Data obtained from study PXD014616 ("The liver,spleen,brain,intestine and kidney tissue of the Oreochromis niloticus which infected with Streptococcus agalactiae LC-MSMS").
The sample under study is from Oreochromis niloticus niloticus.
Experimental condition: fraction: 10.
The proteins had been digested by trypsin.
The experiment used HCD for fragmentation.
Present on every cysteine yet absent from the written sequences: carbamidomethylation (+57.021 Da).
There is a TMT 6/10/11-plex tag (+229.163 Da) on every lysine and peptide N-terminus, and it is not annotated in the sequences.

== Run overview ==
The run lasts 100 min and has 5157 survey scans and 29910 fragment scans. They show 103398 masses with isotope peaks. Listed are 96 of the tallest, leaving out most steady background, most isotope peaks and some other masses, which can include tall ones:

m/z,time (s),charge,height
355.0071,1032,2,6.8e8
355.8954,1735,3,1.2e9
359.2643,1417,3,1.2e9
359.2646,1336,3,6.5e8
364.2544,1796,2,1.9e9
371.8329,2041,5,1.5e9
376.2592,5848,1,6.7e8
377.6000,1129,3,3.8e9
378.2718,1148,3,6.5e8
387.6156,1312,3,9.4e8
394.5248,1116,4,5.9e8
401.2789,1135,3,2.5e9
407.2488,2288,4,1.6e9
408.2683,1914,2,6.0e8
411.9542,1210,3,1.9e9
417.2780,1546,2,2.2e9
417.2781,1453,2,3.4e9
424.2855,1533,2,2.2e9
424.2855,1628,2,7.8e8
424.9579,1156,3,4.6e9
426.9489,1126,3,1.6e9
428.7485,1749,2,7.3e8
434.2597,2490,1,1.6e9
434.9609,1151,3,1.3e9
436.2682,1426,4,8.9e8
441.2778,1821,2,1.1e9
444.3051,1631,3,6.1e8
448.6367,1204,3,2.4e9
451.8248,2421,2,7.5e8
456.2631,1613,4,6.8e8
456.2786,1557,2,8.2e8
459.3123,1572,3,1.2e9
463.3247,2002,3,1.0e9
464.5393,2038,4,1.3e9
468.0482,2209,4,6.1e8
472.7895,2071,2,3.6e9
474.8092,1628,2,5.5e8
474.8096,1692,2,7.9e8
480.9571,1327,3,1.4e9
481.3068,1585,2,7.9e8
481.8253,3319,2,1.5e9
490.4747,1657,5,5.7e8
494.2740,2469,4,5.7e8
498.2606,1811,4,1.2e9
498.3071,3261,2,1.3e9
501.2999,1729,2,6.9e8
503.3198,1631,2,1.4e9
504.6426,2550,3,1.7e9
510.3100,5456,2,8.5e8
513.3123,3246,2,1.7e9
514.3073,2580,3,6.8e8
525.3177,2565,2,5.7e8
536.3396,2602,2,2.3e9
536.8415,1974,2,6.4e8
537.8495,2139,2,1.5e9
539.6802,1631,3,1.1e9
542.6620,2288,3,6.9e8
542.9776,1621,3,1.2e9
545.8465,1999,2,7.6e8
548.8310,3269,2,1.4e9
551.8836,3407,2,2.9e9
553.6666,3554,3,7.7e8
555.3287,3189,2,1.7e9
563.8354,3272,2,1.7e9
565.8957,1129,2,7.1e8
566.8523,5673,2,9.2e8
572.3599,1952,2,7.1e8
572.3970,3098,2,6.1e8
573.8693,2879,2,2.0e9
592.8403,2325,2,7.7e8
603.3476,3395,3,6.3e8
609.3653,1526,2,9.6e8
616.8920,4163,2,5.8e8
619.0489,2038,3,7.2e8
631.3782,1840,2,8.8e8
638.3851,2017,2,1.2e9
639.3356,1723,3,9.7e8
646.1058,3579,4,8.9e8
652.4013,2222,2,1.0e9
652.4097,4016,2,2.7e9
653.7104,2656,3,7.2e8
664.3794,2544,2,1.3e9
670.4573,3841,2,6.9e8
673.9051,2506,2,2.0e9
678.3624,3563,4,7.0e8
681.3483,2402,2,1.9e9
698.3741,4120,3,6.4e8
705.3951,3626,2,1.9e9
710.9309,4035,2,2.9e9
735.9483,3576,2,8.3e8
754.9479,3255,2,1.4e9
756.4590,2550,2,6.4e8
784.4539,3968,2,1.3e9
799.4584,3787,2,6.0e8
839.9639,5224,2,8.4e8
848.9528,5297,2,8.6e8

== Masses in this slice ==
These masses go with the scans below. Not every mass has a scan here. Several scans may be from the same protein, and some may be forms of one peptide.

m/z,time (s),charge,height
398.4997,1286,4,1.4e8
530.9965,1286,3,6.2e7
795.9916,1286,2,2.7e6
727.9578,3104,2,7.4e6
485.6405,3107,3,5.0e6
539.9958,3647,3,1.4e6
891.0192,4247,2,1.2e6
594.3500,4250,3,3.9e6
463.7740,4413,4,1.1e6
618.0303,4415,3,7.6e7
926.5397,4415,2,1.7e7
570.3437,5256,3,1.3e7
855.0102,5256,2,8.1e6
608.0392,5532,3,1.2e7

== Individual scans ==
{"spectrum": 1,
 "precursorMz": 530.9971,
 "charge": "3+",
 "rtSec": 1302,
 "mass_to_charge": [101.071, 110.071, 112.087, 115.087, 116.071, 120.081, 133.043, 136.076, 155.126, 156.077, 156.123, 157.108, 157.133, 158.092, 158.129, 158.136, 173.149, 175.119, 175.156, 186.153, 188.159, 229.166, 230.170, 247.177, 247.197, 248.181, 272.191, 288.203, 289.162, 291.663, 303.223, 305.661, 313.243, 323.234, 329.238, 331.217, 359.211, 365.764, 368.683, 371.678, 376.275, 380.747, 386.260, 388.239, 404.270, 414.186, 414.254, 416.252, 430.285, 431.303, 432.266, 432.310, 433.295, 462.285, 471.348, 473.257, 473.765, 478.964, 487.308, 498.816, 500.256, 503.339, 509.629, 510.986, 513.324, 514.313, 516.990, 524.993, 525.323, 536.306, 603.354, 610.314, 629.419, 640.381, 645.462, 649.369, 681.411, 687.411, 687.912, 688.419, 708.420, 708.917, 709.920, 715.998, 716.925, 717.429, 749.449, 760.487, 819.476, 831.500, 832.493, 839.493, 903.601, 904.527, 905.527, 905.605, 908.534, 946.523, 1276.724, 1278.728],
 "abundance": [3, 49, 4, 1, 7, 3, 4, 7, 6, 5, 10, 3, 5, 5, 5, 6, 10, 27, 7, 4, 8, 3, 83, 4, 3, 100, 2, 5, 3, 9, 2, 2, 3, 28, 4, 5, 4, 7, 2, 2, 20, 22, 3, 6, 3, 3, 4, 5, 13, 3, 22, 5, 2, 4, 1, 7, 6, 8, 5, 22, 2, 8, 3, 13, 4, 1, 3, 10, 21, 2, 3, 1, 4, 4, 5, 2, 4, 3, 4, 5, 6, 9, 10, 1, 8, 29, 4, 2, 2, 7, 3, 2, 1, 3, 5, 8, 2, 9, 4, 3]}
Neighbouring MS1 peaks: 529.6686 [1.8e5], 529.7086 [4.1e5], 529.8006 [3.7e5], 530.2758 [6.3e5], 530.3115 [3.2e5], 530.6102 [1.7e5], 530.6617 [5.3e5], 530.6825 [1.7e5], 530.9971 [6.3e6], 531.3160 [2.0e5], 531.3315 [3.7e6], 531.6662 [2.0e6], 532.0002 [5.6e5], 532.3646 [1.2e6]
Candidates, best first:
* EKDDLKR [low]
Labelled peaks:
112.087: imm. R-NH3
157.108: y1-H2O
158.092: y1-NH3
175.119: y1
230.170: whole tag
323.234: y3++
331.217: a1
359.211: b1
380.747: y4++
416.252: b3++
473.765: b4++
524.993: precursor-H2O+++
525.323: precursor-NH3+++
645.462: y3
760.487: y4
831.500: b3
946.523: b4

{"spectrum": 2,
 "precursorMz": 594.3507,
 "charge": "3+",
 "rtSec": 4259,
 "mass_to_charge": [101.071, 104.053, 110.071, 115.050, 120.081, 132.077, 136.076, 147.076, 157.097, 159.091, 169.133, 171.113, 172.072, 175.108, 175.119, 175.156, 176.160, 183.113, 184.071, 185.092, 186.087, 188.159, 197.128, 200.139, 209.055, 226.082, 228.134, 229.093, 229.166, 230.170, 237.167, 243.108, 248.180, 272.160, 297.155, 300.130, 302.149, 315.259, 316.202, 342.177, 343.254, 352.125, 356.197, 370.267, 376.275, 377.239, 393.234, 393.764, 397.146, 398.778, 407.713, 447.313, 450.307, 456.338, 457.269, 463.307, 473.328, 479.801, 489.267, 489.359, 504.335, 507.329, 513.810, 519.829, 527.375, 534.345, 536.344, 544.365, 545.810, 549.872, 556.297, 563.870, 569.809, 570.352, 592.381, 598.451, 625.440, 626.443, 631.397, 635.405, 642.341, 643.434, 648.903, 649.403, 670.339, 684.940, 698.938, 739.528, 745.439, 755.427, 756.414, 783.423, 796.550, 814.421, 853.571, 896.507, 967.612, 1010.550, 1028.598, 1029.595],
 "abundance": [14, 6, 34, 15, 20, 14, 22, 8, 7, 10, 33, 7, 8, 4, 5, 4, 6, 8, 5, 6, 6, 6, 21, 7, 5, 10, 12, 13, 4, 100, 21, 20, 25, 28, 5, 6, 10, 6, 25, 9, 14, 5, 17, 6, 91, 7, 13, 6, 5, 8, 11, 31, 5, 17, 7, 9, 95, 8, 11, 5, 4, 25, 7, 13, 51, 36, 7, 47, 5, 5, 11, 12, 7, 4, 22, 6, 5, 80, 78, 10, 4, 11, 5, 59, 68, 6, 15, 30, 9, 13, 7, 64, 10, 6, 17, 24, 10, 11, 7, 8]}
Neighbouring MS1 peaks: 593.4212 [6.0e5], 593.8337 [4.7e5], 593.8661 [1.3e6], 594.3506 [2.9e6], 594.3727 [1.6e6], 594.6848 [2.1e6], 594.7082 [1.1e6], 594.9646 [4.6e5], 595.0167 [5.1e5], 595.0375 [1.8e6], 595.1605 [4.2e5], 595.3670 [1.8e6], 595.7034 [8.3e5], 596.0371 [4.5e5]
Candidates, best first:
* YYNLLNQVAPK [very high]
Labelled peaks:
101.071: imm. Q
136.076: imm. Y
230.170: whole tag
237.167: y2++
342.177: NQV internal
376.275: y1
393.234: b1
473.328: y2
544.365: y3
556.297: b2
642.341: a3
643.434: y4
670.339: b3
755.427: a4
783.423: b4
896.507: b5
1010.550: b6

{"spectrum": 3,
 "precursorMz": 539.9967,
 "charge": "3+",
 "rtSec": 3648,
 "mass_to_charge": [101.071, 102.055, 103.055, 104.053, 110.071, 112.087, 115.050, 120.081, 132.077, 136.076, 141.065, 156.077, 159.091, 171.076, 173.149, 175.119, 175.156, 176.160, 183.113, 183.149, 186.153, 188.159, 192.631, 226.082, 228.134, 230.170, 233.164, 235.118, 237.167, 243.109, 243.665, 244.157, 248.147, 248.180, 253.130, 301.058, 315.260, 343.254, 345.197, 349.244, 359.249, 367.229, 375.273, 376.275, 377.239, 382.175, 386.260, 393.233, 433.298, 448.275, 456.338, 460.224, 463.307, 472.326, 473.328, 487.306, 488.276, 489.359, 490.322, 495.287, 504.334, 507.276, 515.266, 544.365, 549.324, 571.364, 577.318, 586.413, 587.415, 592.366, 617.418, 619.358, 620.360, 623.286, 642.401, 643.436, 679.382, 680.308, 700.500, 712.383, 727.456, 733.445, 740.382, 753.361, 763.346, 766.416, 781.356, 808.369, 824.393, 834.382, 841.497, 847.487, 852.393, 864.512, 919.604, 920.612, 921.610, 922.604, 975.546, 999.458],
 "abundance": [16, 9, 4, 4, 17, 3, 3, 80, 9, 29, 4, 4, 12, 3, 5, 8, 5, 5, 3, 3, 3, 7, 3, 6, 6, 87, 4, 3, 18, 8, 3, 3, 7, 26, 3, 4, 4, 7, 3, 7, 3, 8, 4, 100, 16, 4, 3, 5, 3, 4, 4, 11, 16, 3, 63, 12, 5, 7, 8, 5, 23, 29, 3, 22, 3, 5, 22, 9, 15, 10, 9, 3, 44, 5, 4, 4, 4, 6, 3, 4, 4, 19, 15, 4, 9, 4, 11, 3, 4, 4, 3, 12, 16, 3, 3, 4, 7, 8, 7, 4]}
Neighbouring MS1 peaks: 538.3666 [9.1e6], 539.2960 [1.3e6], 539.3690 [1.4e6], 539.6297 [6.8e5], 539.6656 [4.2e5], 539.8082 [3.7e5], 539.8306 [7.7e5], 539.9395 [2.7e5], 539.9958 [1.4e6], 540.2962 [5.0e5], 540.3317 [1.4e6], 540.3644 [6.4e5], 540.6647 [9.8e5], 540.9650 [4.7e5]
Against scan 2, the neutral mass is about 163.06 Da lighter. Shared peaks include that scan's b1, y1, y2, y2++, y3 and y4. Moved by the same mass: scan 2's b3 to 507.276 (b2 here), b4 to 620.360 (b3 here), b5 to 733.445 (b4 here), b6 to 847.487 (b5 here).
Candidates, best first:
* YNLLNQVAPK [very high]
Labelled peaks:
101.071: imm. Q
136.076: imm. Y
230.170: whole tag
237.167: y2++
359.249: y1-NH3
376.275: y1
393.233: b1
473.328: y2
507.276: b2
544.365: y3
592.366: a3
620.360: b3
643.436: y4
733.445: b4
847.487: b5
975.546: b6

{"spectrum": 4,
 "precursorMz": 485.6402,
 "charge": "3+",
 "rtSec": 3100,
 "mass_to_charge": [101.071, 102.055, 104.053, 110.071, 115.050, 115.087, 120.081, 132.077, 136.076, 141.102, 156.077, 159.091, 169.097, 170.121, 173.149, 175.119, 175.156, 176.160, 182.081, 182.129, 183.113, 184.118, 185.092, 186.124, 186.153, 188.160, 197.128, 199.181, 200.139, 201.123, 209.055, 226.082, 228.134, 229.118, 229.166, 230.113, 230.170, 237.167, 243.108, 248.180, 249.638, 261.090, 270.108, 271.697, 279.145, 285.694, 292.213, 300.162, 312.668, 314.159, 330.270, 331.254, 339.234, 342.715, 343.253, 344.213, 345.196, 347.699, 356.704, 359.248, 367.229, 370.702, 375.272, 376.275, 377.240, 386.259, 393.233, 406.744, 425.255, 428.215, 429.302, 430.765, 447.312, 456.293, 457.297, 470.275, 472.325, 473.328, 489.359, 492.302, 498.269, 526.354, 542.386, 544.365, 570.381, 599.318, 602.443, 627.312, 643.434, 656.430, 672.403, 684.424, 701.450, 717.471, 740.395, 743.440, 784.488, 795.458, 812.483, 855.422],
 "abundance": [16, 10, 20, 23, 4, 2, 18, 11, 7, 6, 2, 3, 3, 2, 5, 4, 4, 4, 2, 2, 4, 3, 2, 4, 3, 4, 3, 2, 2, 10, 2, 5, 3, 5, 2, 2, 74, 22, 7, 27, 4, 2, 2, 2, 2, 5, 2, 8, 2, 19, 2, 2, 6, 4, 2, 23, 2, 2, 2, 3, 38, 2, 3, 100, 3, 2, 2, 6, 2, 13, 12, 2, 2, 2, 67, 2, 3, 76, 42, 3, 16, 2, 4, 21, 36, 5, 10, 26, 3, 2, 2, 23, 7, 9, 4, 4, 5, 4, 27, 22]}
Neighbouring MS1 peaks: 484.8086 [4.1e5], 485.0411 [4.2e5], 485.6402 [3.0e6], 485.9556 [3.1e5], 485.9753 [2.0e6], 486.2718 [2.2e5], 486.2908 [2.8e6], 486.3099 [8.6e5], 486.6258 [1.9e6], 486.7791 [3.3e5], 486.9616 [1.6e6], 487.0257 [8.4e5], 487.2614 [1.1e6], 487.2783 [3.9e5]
Compared with scan 3, the neutral mass is about 163.07 Da lighter. The peaks in common include that scan's y1, y2, y2++, y3 and y4. Shifted by that mass: that scan's b2 to 344.213 (b1 here), b3 to 457.297 (b2 here), b4 to 570.381 (b3 here), b5 to 684.424 (b4 here), b6 to 812.483 (b5 here).
Candidates, best first:
* NLLNQVAPK [very high]
Labelled peaks:
101.071: imm. Q
141.102: AP-CO internal
169.097: AP internal
200.139: LN-CO internal
228.134: LN internal
230.170: whole tag
237.167: y2++
243.108: NQ internal
344.213: b1
359.248: y1-NH3
376.275: y1
429.302: a2
457.297: b2
473.328: y2
526.354: y3-H2O
542.386: a3
544.365: y3
570.381: b3
643.434: y4
656.430: a4
684.424: b4
784.488: a5
795.458: b5-NH3
812.483: b5

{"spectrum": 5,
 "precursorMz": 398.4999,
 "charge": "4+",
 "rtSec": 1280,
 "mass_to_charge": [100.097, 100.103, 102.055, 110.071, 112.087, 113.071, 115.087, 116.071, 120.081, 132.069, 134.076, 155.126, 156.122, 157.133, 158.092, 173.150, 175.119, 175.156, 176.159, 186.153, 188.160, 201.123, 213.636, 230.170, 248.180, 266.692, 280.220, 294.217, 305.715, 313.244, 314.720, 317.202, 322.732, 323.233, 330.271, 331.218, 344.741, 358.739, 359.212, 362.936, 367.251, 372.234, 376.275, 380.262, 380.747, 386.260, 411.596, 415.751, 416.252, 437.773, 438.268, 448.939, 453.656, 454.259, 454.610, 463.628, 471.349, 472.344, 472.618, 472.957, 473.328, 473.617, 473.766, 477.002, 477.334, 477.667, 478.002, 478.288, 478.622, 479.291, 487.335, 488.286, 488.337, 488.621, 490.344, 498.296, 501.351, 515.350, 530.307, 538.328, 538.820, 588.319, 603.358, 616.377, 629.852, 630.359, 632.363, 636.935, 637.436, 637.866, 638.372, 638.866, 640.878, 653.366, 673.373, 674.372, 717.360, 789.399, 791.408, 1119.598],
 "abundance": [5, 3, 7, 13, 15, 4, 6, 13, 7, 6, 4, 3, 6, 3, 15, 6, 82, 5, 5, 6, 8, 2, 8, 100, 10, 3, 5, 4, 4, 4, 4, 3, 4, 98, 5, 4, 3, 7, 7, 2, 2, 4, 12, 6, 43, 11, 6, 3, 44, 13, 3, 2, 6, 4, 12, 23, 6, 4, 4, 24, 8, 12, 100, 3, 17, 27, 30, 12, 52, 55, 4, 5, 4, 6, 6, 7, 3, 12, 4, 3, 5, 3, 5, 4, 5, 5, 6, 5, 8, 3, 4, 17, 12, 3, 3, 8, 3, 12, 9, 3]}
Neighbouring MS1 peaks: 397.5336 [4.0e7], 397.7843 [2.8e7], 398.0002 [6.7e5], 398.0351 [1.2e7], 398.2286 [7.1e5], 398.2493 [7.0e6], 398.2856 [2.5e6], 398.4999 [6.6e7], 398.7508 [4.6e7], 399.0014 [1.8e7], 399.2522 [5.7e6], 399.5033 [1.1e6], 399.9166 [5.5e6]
Candidates, best first:
* EKDDLKR [very high]
Labelled peaks:
102.055: imm. E
112.087: imm. R-NH3
158.092: y1-NH3
175.119: y1
230.170: whole tag
266.692: y2++
314.720: y3-NH3++
323.233: y3++
331.218: a1
358.739: b2++
359.212: b1
372.234: y4-NH3++
380.747: y4++
411.596: y6+++
416.252: b3++
472.957: b6+++
473.766: b4++
515.350: y2-NH3
530.307: b5++
588.319: KDD internal

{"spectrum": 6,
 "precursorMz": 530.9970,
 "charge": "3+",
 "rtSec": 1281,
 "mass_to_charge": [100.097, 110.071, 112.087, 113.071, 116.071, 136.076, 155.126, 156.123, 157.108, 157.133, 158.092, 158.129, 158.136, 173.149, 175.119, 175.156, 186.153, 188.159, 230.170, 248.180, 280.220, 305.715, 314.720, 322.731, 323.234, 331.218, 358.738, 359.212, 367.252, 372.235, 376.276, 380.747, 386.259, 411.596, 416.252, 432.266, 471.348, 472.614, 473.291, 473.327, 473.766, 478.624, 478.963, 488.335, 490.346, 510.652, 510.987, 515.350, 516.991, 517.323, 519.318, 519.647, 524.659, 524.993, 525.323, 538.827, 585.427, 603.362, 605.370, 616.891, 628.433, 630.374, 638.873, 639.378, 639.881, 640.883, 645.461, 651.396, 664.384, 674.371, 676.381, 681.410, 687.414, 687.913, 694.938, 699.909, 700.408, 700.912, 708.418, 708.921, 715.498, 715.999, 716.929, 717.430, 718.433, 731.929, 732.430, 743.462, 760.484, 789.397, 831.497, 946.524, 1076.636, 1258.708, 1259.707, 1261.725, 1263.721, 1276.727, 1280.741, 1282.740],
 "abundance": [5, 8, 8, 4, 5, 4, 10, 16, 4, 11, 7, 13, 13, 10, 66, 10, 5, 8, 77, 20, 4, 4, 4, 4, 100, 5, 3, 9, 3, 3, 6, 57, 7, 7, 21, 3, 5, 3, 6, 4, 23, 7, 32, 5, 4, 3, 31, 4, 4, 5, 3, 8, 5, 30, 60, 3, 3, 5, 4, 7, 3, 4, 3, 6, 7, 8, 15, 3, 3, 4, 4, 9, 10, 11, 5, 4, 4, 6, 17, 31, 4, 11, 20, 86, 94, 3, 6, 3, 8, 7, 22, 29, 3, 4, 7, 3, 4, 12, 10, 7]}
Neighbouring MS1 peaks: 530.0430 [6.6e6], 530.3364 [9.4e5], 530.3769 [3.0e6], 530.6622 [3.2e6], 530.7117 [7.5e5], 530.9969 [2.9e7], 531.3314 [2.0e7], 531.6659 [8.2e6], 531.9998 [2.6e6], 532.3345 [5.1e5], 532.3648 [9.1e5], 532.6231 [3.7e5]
The same neutral mass as scan 5, in a different charge state and at about the same time. The peaks in common include that scan's b1, b2++, b3++, b4++, y1, y3++, y4++ and y6+++.
Candidates, best first:
* EKDDLKR [high]
Labelled peaks:
112.087: imm. R-NH3
157.108: y1-H2O
158.092: y1-NH3
175.119: y1
230.170: whole tag
314.720: y3-NH3++
323.234: y3++
331.218: a1
358.738: b2++
359.212: b1
372.235: y4-NH3++
380.747: y4++
411.596: y6+++
416.252: b3++
473.766: b4++
515.350: y2-NH3
524.993: precursor-H2O+++
525.323: precursor-NH3+++
616.891: y6++
628.433: y3-NH3
645.461: y3
743.462: y4-NH3
760.484: y4
831.497: b3
946.524: b4

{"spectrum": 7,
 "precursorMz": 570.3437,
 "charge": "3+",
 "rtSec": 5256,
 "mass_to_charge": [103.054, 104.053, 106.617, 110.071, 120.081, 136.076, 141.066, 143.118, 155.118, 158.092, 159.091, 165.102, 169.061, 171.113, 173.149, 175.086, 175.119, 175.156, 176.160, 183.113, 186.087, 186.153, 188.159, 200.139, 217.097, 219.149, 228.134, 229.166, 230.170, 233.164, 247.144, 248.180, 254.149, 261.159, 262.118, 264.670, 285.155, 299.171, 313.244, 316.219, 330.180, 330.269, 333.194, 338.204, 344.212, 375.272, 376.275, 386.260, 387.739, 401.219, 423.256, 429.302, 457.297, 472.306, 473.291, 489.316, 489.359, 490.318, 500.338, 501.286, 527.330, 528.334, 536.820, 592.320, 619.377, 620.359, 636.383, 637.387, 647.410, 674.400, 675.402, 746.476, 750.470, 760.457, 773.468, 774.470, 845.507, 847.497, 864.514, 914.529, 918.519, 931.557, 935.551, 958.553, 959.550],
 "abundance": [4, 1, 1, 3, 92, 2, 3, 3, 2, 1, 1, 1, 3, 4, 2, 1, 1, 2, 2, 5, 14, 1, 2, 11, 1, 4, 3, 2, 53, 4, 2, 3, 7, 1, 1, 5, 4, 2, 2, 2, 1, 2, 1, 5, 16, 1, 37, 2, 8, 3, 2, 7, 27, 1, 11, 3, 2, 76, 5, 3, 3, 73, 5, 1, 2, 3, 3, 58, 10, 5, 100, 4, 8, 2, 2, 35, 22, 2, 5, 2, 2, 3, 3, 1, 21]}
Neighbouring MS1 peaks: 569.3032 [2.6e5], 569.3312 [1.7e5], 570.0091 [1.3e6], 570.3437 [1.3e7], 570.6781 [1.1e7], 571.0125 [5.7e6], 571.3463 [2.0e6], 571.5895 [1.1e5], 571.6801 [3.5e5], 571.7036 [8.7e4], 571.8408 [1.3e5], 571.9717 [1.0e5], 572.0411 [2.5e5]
Candidates, best first:
* NLAFVANLFNK [very high]
Labelled peaks:
120.081: imm. F
143.118: VA-CO internal
158.092: AN-CO internal
171.113: VA internal
186.087: AN internal
200.139: NL-CO internal
219.149: FV-CO internal
228.134: NL internal
230.170: whole tag
233.164: LF-CO internal
247.144: FV internal
261.159: LF internal
262.118: FN internal
285.155: VAN internal
299.171: ANL internal
316.219: a1
344.212: b1
376.275: y1
429.302: a2
457.297: b2
472.306: y2-H2O
473.291: y2-NH3
490.318: y2
500.338: a3
528.334: b3
619.377: y3-H2O
620.359: y3-NH3
637.387: y3
647.410: a4
675.402: b4
746.476: a5
750.470: y4
774.470: b5
845.507: b6
864.514: y5
918.519: y6-NH3
931.557: a7
935.551: y6
959.550: b7

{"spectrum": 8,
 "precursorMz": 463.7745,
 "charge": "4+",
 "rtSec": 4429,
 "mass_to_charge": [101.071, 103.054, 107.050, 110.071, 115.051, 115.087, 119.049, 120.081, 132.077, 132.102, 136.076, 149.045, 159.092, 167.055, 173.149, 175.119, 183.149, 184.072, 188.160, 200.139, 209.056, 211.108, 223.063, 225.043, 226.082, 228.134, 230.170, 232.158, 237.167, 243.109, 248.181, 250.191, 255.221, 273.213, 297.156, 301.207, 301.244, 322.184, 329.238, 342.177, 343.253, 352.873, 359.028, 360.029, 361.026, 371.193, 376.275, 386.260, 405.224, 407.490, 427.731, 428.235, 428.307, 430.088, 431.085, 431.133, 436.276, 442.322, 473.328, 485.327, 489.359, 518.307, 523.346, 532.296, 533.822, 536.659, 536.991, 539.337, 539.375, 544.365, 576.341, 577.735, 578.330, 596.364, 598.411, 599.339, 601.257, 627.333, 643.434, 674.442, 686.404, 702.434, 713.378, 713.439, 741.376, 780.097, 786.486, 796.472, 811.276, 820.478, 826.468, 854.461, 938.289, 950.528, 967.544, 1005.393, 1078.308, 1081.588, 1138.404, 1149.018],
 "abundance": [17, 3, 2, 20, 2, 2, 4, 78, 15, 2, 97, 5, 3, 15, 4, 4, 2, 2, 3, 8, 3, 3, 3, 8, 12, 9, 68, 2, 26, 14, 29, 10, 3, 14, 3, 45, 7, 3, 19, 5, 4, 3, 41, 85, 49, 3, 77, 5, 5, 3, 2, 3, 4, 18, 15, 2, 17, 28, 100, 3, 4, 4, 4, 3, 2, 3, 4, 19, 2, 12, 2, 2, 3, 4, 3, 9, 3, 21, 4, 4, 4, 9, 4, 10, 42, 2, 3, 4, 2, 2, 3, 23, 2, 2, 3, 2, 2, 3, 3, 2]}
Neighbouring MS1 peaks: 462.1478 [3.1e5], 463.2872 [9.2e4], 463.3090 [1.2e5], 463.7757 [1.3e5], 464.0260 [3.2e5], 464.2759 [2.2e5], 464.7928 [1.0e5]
Relative to scan 2, the neutral mass is about 71.04 Da heavier. Shared peaks include that scan's y1, y2, y2++, y3 and y4. Shifted by that mass: scan 2's b2 to 627.333 (b3 here), b3 to 741.376 (b4 here), b4 to 854.461 (b5 here), b5 to 967.544 (b6 here), b6 to 1081.588 (b7 here).
Candidates, best first:
* AYYNLLNQVAPK [very high]
Labelled peaks:
101.071: imm. Q
136.076: imm. Y
230.170: whole tag
237.167: y2++
273.213: a1
301.207: b1
342.177: NQV internal
376.275: y1
436.276: a2
473.328: y2
544.365: y3
599.339: a3
627.333: b3
643.434: y4
713.378: a4
741.376: b4
826.468: a5
854.461: b5
967.544: b6
1081.588: b7

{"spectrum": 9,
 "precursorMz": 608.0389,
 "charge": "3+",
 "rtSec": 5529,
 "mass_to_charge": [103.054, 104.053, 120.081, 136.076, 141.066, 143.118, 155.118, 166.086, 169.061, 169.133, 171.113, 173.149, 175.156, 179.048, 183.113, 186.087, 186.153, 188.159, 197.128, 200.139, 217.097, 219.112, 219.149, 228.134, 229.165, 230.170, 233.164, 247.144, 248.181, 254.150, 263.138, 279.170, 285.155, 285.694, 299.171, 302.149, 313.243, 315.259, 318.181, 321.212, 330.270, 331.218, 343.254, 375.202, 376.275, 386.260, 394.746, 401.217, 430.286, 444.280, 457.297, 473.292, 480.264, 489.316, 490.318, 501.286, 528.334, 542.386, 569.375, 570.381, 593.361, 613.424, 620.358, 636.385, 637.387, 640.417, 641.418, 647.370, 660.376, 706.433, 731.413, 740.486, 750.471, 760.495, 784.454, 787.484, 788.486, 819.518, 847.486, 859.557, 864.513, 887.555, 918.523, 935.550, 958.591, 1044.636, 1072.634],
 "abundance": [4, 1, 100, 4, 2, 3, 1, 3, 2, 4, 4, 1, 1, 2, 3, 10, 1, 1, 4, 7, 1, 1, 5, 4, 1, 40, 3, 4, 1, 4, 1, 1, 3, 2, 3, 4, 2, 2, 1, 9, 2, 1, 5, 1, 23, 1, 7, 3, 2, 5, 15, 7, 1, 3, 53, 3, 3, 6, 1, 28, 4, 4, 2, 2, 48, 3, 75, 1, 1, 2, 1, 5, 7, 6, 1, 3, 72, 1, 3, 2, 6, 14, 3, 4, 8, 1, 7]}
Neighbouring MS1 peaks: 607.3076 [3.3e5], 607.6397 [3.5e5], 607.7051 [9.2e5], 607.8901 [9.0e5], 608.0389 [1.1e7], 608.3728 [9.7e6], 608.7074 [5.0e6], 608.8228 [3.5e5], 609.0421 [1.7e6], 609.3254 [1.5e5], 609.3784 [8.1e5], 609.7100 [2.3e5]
Against scan 7, the neutral mass is about 113.09 Da heavier. The peaks in common include that scan's y1, y2, y3, y4, y5 and y6. Shifted by that mass: scan 7's b1 to 457.297 (b2 here), b2 to 570.381 (b3 here), b3 to 641.418 (b4 here), b4 to 788.486 (b5 here), b5 to 887.555 (b6 here).
Candidates, best first:
* LNLAFVANLFNK [very high]
Labelled peaks:
120.081: imm. F
143.118: VA-CO internal
171.113: VA internal
186.087: AN internal
200.139: NL-CO internal
219.112: AF internal
219.149: FV-CO internal
228.134: NL internal
230.170: whole tag
247.144: FV internal
285.155: VAN internal
299.171: NLA internal
315.259: a1
318.181: AFV internal
343.254: b1
375.202: NLF internal
376.275: y1
457.297: b2
473.292: y2-NH3
490.318: y2
542.386: a3
570.381: b3
613.424: a4
620.358: y3-NH3
637.387: y3
641.418: b4
750.471: y4
760.495: a5
788.486: b5
847.486: y5-NH3
859.557: a6
864.513: y5
887.555: b6
918.523: y6-NH3
935.550: y6
958.591: b7
1044.636: a8
1072.634: b8

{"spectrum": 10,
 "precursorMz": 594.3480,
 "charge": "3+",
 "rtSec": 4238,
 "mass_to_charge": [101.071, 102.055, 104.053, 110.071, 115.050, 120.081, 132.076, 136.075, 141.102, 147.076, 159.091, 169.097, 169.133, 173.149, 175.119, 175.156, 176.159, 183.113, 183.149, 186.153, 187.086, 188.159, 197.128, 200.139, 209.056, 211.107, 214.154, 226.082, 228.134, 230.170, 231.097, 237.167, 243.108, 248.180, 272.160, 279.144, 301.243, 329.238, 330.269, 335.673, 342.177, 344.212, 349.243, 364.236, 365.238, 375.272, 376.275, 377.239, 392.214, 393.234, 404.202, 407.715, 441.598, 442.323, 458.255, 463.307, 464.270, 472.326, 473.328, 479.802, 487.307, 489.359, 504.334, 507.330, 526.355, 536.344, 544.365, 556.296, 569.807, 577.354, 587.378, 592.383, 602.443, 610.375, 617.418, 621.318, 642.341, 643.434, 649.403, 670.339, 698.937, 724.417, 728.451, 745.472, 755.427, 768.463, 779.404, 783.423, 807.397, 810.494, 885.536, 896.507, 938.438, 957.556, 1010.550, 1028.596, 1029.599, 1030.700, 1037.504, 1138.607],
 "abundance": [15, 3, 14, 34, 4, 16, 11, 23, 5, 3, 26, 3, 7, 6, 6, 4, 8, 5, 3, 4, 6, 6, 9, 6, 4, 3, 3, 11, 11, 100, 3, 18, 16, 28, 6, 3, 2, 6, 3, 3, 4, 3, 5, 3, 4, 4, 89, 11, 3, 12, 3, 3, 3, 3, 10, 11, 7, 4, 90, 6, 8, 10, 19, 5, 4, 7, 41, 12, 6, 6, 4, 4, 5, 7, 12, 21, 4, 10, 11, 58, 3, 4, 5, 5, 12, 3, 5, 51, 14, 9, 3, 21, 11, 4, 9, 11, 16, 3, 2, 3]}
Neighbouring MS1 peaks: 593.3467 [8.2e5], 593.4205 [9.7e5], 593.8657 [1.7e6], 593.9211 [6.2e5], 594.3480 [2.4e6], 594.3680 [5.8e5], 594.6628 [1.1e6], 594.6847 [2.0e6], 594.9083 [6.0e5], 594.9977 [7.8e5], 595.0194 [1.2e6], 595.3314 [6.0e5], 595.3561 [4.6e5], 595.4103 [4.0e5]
The same precursor as scan 2 and at about the same time. The peaks in common include that scan's b4, b5, b6, y1, y2, y2++, y3 and y4.
Candidates, best first:
* YYNLLNQVAPK [very high]
Labelled peaks:
101.071: imm. Q
136.075: imm. Y
230.170: whole tag
237.167: y2++
342.177: NQV internal
365.238: a1
376.275: y1
393.234: b1
473.328: y2
526.355: y3-H2O
544.365: y3
556.296: b2
642.341: a3
643.434: y4
670.339: b3
755.427: a4
783.423: b4
885.536: y6
896.507: b5
1010.550: b6
1138.607: b7

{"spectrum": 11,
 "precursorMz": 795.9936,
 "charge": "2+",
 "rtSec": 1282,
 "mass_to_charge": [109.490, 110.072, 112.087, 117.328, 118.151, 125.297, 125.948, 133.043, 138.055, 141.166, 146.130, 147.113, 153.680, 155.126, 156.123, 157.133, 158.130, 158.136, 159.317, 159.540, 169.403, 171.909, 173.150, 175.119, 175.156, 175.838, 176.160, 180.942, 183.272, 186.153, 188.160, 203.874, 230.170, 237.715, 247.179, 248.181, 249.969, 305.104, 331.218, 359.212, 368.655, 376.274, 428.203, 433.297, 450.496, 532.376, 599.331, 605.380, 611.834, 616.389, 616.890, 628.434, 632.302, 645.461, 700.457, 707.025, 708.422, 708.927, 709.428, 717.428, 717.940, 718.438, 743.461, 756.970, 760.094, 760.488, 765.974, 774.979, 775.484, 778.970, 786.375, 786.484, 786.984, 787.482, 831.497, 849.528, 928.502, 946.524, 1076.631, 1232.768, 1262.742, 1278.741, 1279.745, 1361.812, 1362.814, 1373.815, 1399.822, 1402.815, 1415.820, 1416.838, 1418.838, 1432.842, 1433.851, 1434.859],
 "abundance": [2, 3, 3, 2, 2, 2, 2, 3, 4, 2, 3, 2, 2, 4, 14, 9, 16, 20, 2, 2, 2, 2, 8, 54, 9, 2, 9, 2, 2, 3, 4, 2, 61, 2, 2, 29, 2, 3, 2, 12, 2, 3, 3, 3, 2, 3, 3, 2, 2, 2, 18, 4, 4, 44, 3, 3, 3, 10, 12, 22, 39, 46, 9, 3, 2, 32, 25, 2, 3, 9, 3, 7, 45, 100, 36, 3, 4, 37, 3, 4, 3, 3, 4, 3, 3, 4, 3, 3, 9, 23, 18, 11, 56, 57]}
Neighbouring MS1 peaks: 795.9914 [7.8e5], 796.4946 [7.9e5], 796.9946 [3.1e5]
Same neutral mass as scan 6, in a different charge state and at about the same time. Shared peaks include scan 6's b1, b3, b4, y1, y3, y4 and y6++.
Candidates, best first:
* EKDDLKR [high]
Labelled peaks:
112.087: imm. R-NH3
175.119: y1
230.170: whole tag
331.218: a1
359.212: b1
532.376: y2
616.890: y6++
628.434: y3-NH3
645.461: y3
743.461: y4-NH3
760.488: y4
786.984: precursor-H2O++
787.482: precursor-NH3++
831.497: b3
946.524: b4
1232.768: y6

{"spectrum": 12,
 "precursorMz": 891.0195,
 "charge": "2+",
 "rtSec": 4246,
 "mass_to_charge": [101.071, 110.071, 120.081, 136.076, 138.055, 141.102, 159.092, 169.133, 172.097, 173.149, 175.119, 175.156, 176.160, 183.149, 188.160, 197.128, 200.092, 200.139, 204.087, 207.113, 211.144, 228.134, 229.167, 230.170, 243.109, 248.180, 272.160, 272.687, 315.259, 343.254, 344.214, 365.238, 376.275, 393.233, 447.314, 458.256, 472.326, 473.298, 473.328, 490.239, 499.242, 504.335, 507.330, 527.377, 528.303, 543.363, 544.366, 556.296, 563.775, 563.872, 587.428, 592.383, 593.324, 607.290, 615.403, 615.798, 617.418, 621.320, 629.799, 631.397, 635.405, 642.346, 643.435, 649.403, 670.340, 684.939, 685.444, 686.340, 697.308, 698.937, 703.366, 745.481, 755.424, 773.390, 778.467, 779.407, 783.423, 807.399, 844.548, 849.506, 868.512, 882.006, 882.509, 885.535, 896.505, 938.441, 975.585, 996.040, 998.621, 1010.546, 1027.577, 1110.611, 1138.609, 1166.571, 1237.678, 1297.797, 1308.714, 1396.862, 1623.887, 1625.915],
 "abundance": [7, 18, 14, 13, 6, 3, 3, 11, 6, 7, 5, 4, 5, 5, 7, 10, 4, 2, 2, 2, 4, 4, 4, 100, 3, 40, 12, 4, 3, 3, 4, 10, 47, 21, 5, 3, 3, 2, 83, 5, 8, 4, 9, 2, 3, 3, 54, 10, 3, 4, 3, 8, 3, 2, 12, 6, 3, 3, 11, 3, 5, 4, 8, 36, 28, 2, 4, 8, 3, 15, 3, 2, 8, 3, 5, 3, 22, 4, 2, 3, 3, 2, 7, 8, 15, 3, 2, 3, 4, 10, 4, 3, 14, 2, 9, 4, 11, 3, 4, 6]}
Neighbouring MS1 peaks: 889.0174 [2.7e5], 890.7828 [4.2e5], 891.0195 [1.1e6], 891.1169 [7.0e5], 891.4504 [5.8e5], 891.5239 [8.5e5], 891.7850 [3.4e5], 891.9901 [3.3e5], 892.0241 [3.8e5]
Same neutral mass as scan 10, in a different charge state and at about the same time. The peaks in common include that scan's b5, b6, b7, y1, y2, y3, y4 and y6.
Candidates, best first:
* YYNLLNQVAPK [very high]
Labelled peaks:
101.071: imm. Q
136.076: imm. Y
200.139: NL-CO internal
228.134: NL internal
230.170: whole tag
243.109: NQ internal
365.238: a1
376.275: y1
393.233: b1
473.328: y2
528.303: a2
544.366: y3
556.296: b2
642.346: a3
643.435: y4
670.340: b3
755.424: a4
783.423: b4
868.512: y6-NH3
882.509: precursor-NH3++
885.535: y6
896.505: b5
998.621: y7
1010.546: b6
1110.611: a7
1138.609: b7
1237.678: b8
1308.714: b9

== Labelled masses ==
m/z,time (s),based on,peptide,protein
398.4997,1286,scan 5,EKDDLKR,LCP1
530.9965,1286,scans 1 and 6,EKDDLKR,LCP1
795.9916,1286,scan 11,EKDDLKR,LCP1
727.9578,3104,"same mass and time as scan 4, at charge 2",NLLNQVAPK,LCP1
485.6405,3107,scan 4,NLLNQVAPK,LCP1
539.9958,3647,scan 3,YNLLNQVAPK,LCP1
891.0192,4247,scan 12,YYNLLNQVAPK,LCP1
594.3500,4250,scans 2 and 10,YYNLLNQVAPK,LCP1
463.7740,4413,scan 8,AYYNLLNQVAPK,LCP1
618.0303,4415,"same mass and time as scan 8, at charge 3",AYYNLLNQVAPK,LCP1
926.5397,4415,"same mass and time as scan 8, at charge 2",AYYNLLNQVAPK,LCP1
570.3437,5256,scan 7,NLAFVANLFNK,LCP1
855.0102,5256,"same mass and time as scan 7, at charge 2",NLAFVANLFNK,LCP1
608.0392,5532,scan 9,LNLAFVANLFNK,LCP1

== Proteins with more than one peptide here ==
- Scans 2, 3, 4, 5, 6, 7, 8, 9, 10, 11 and 12: 7 peptides of Lymphocyte cytosolic protein 1 (L-plastin) (LCP1, A0A669DPK6). These scans cover residues 304-315, 333-339 and 368-379 of its 631 residues. Scan 1 may belong here too.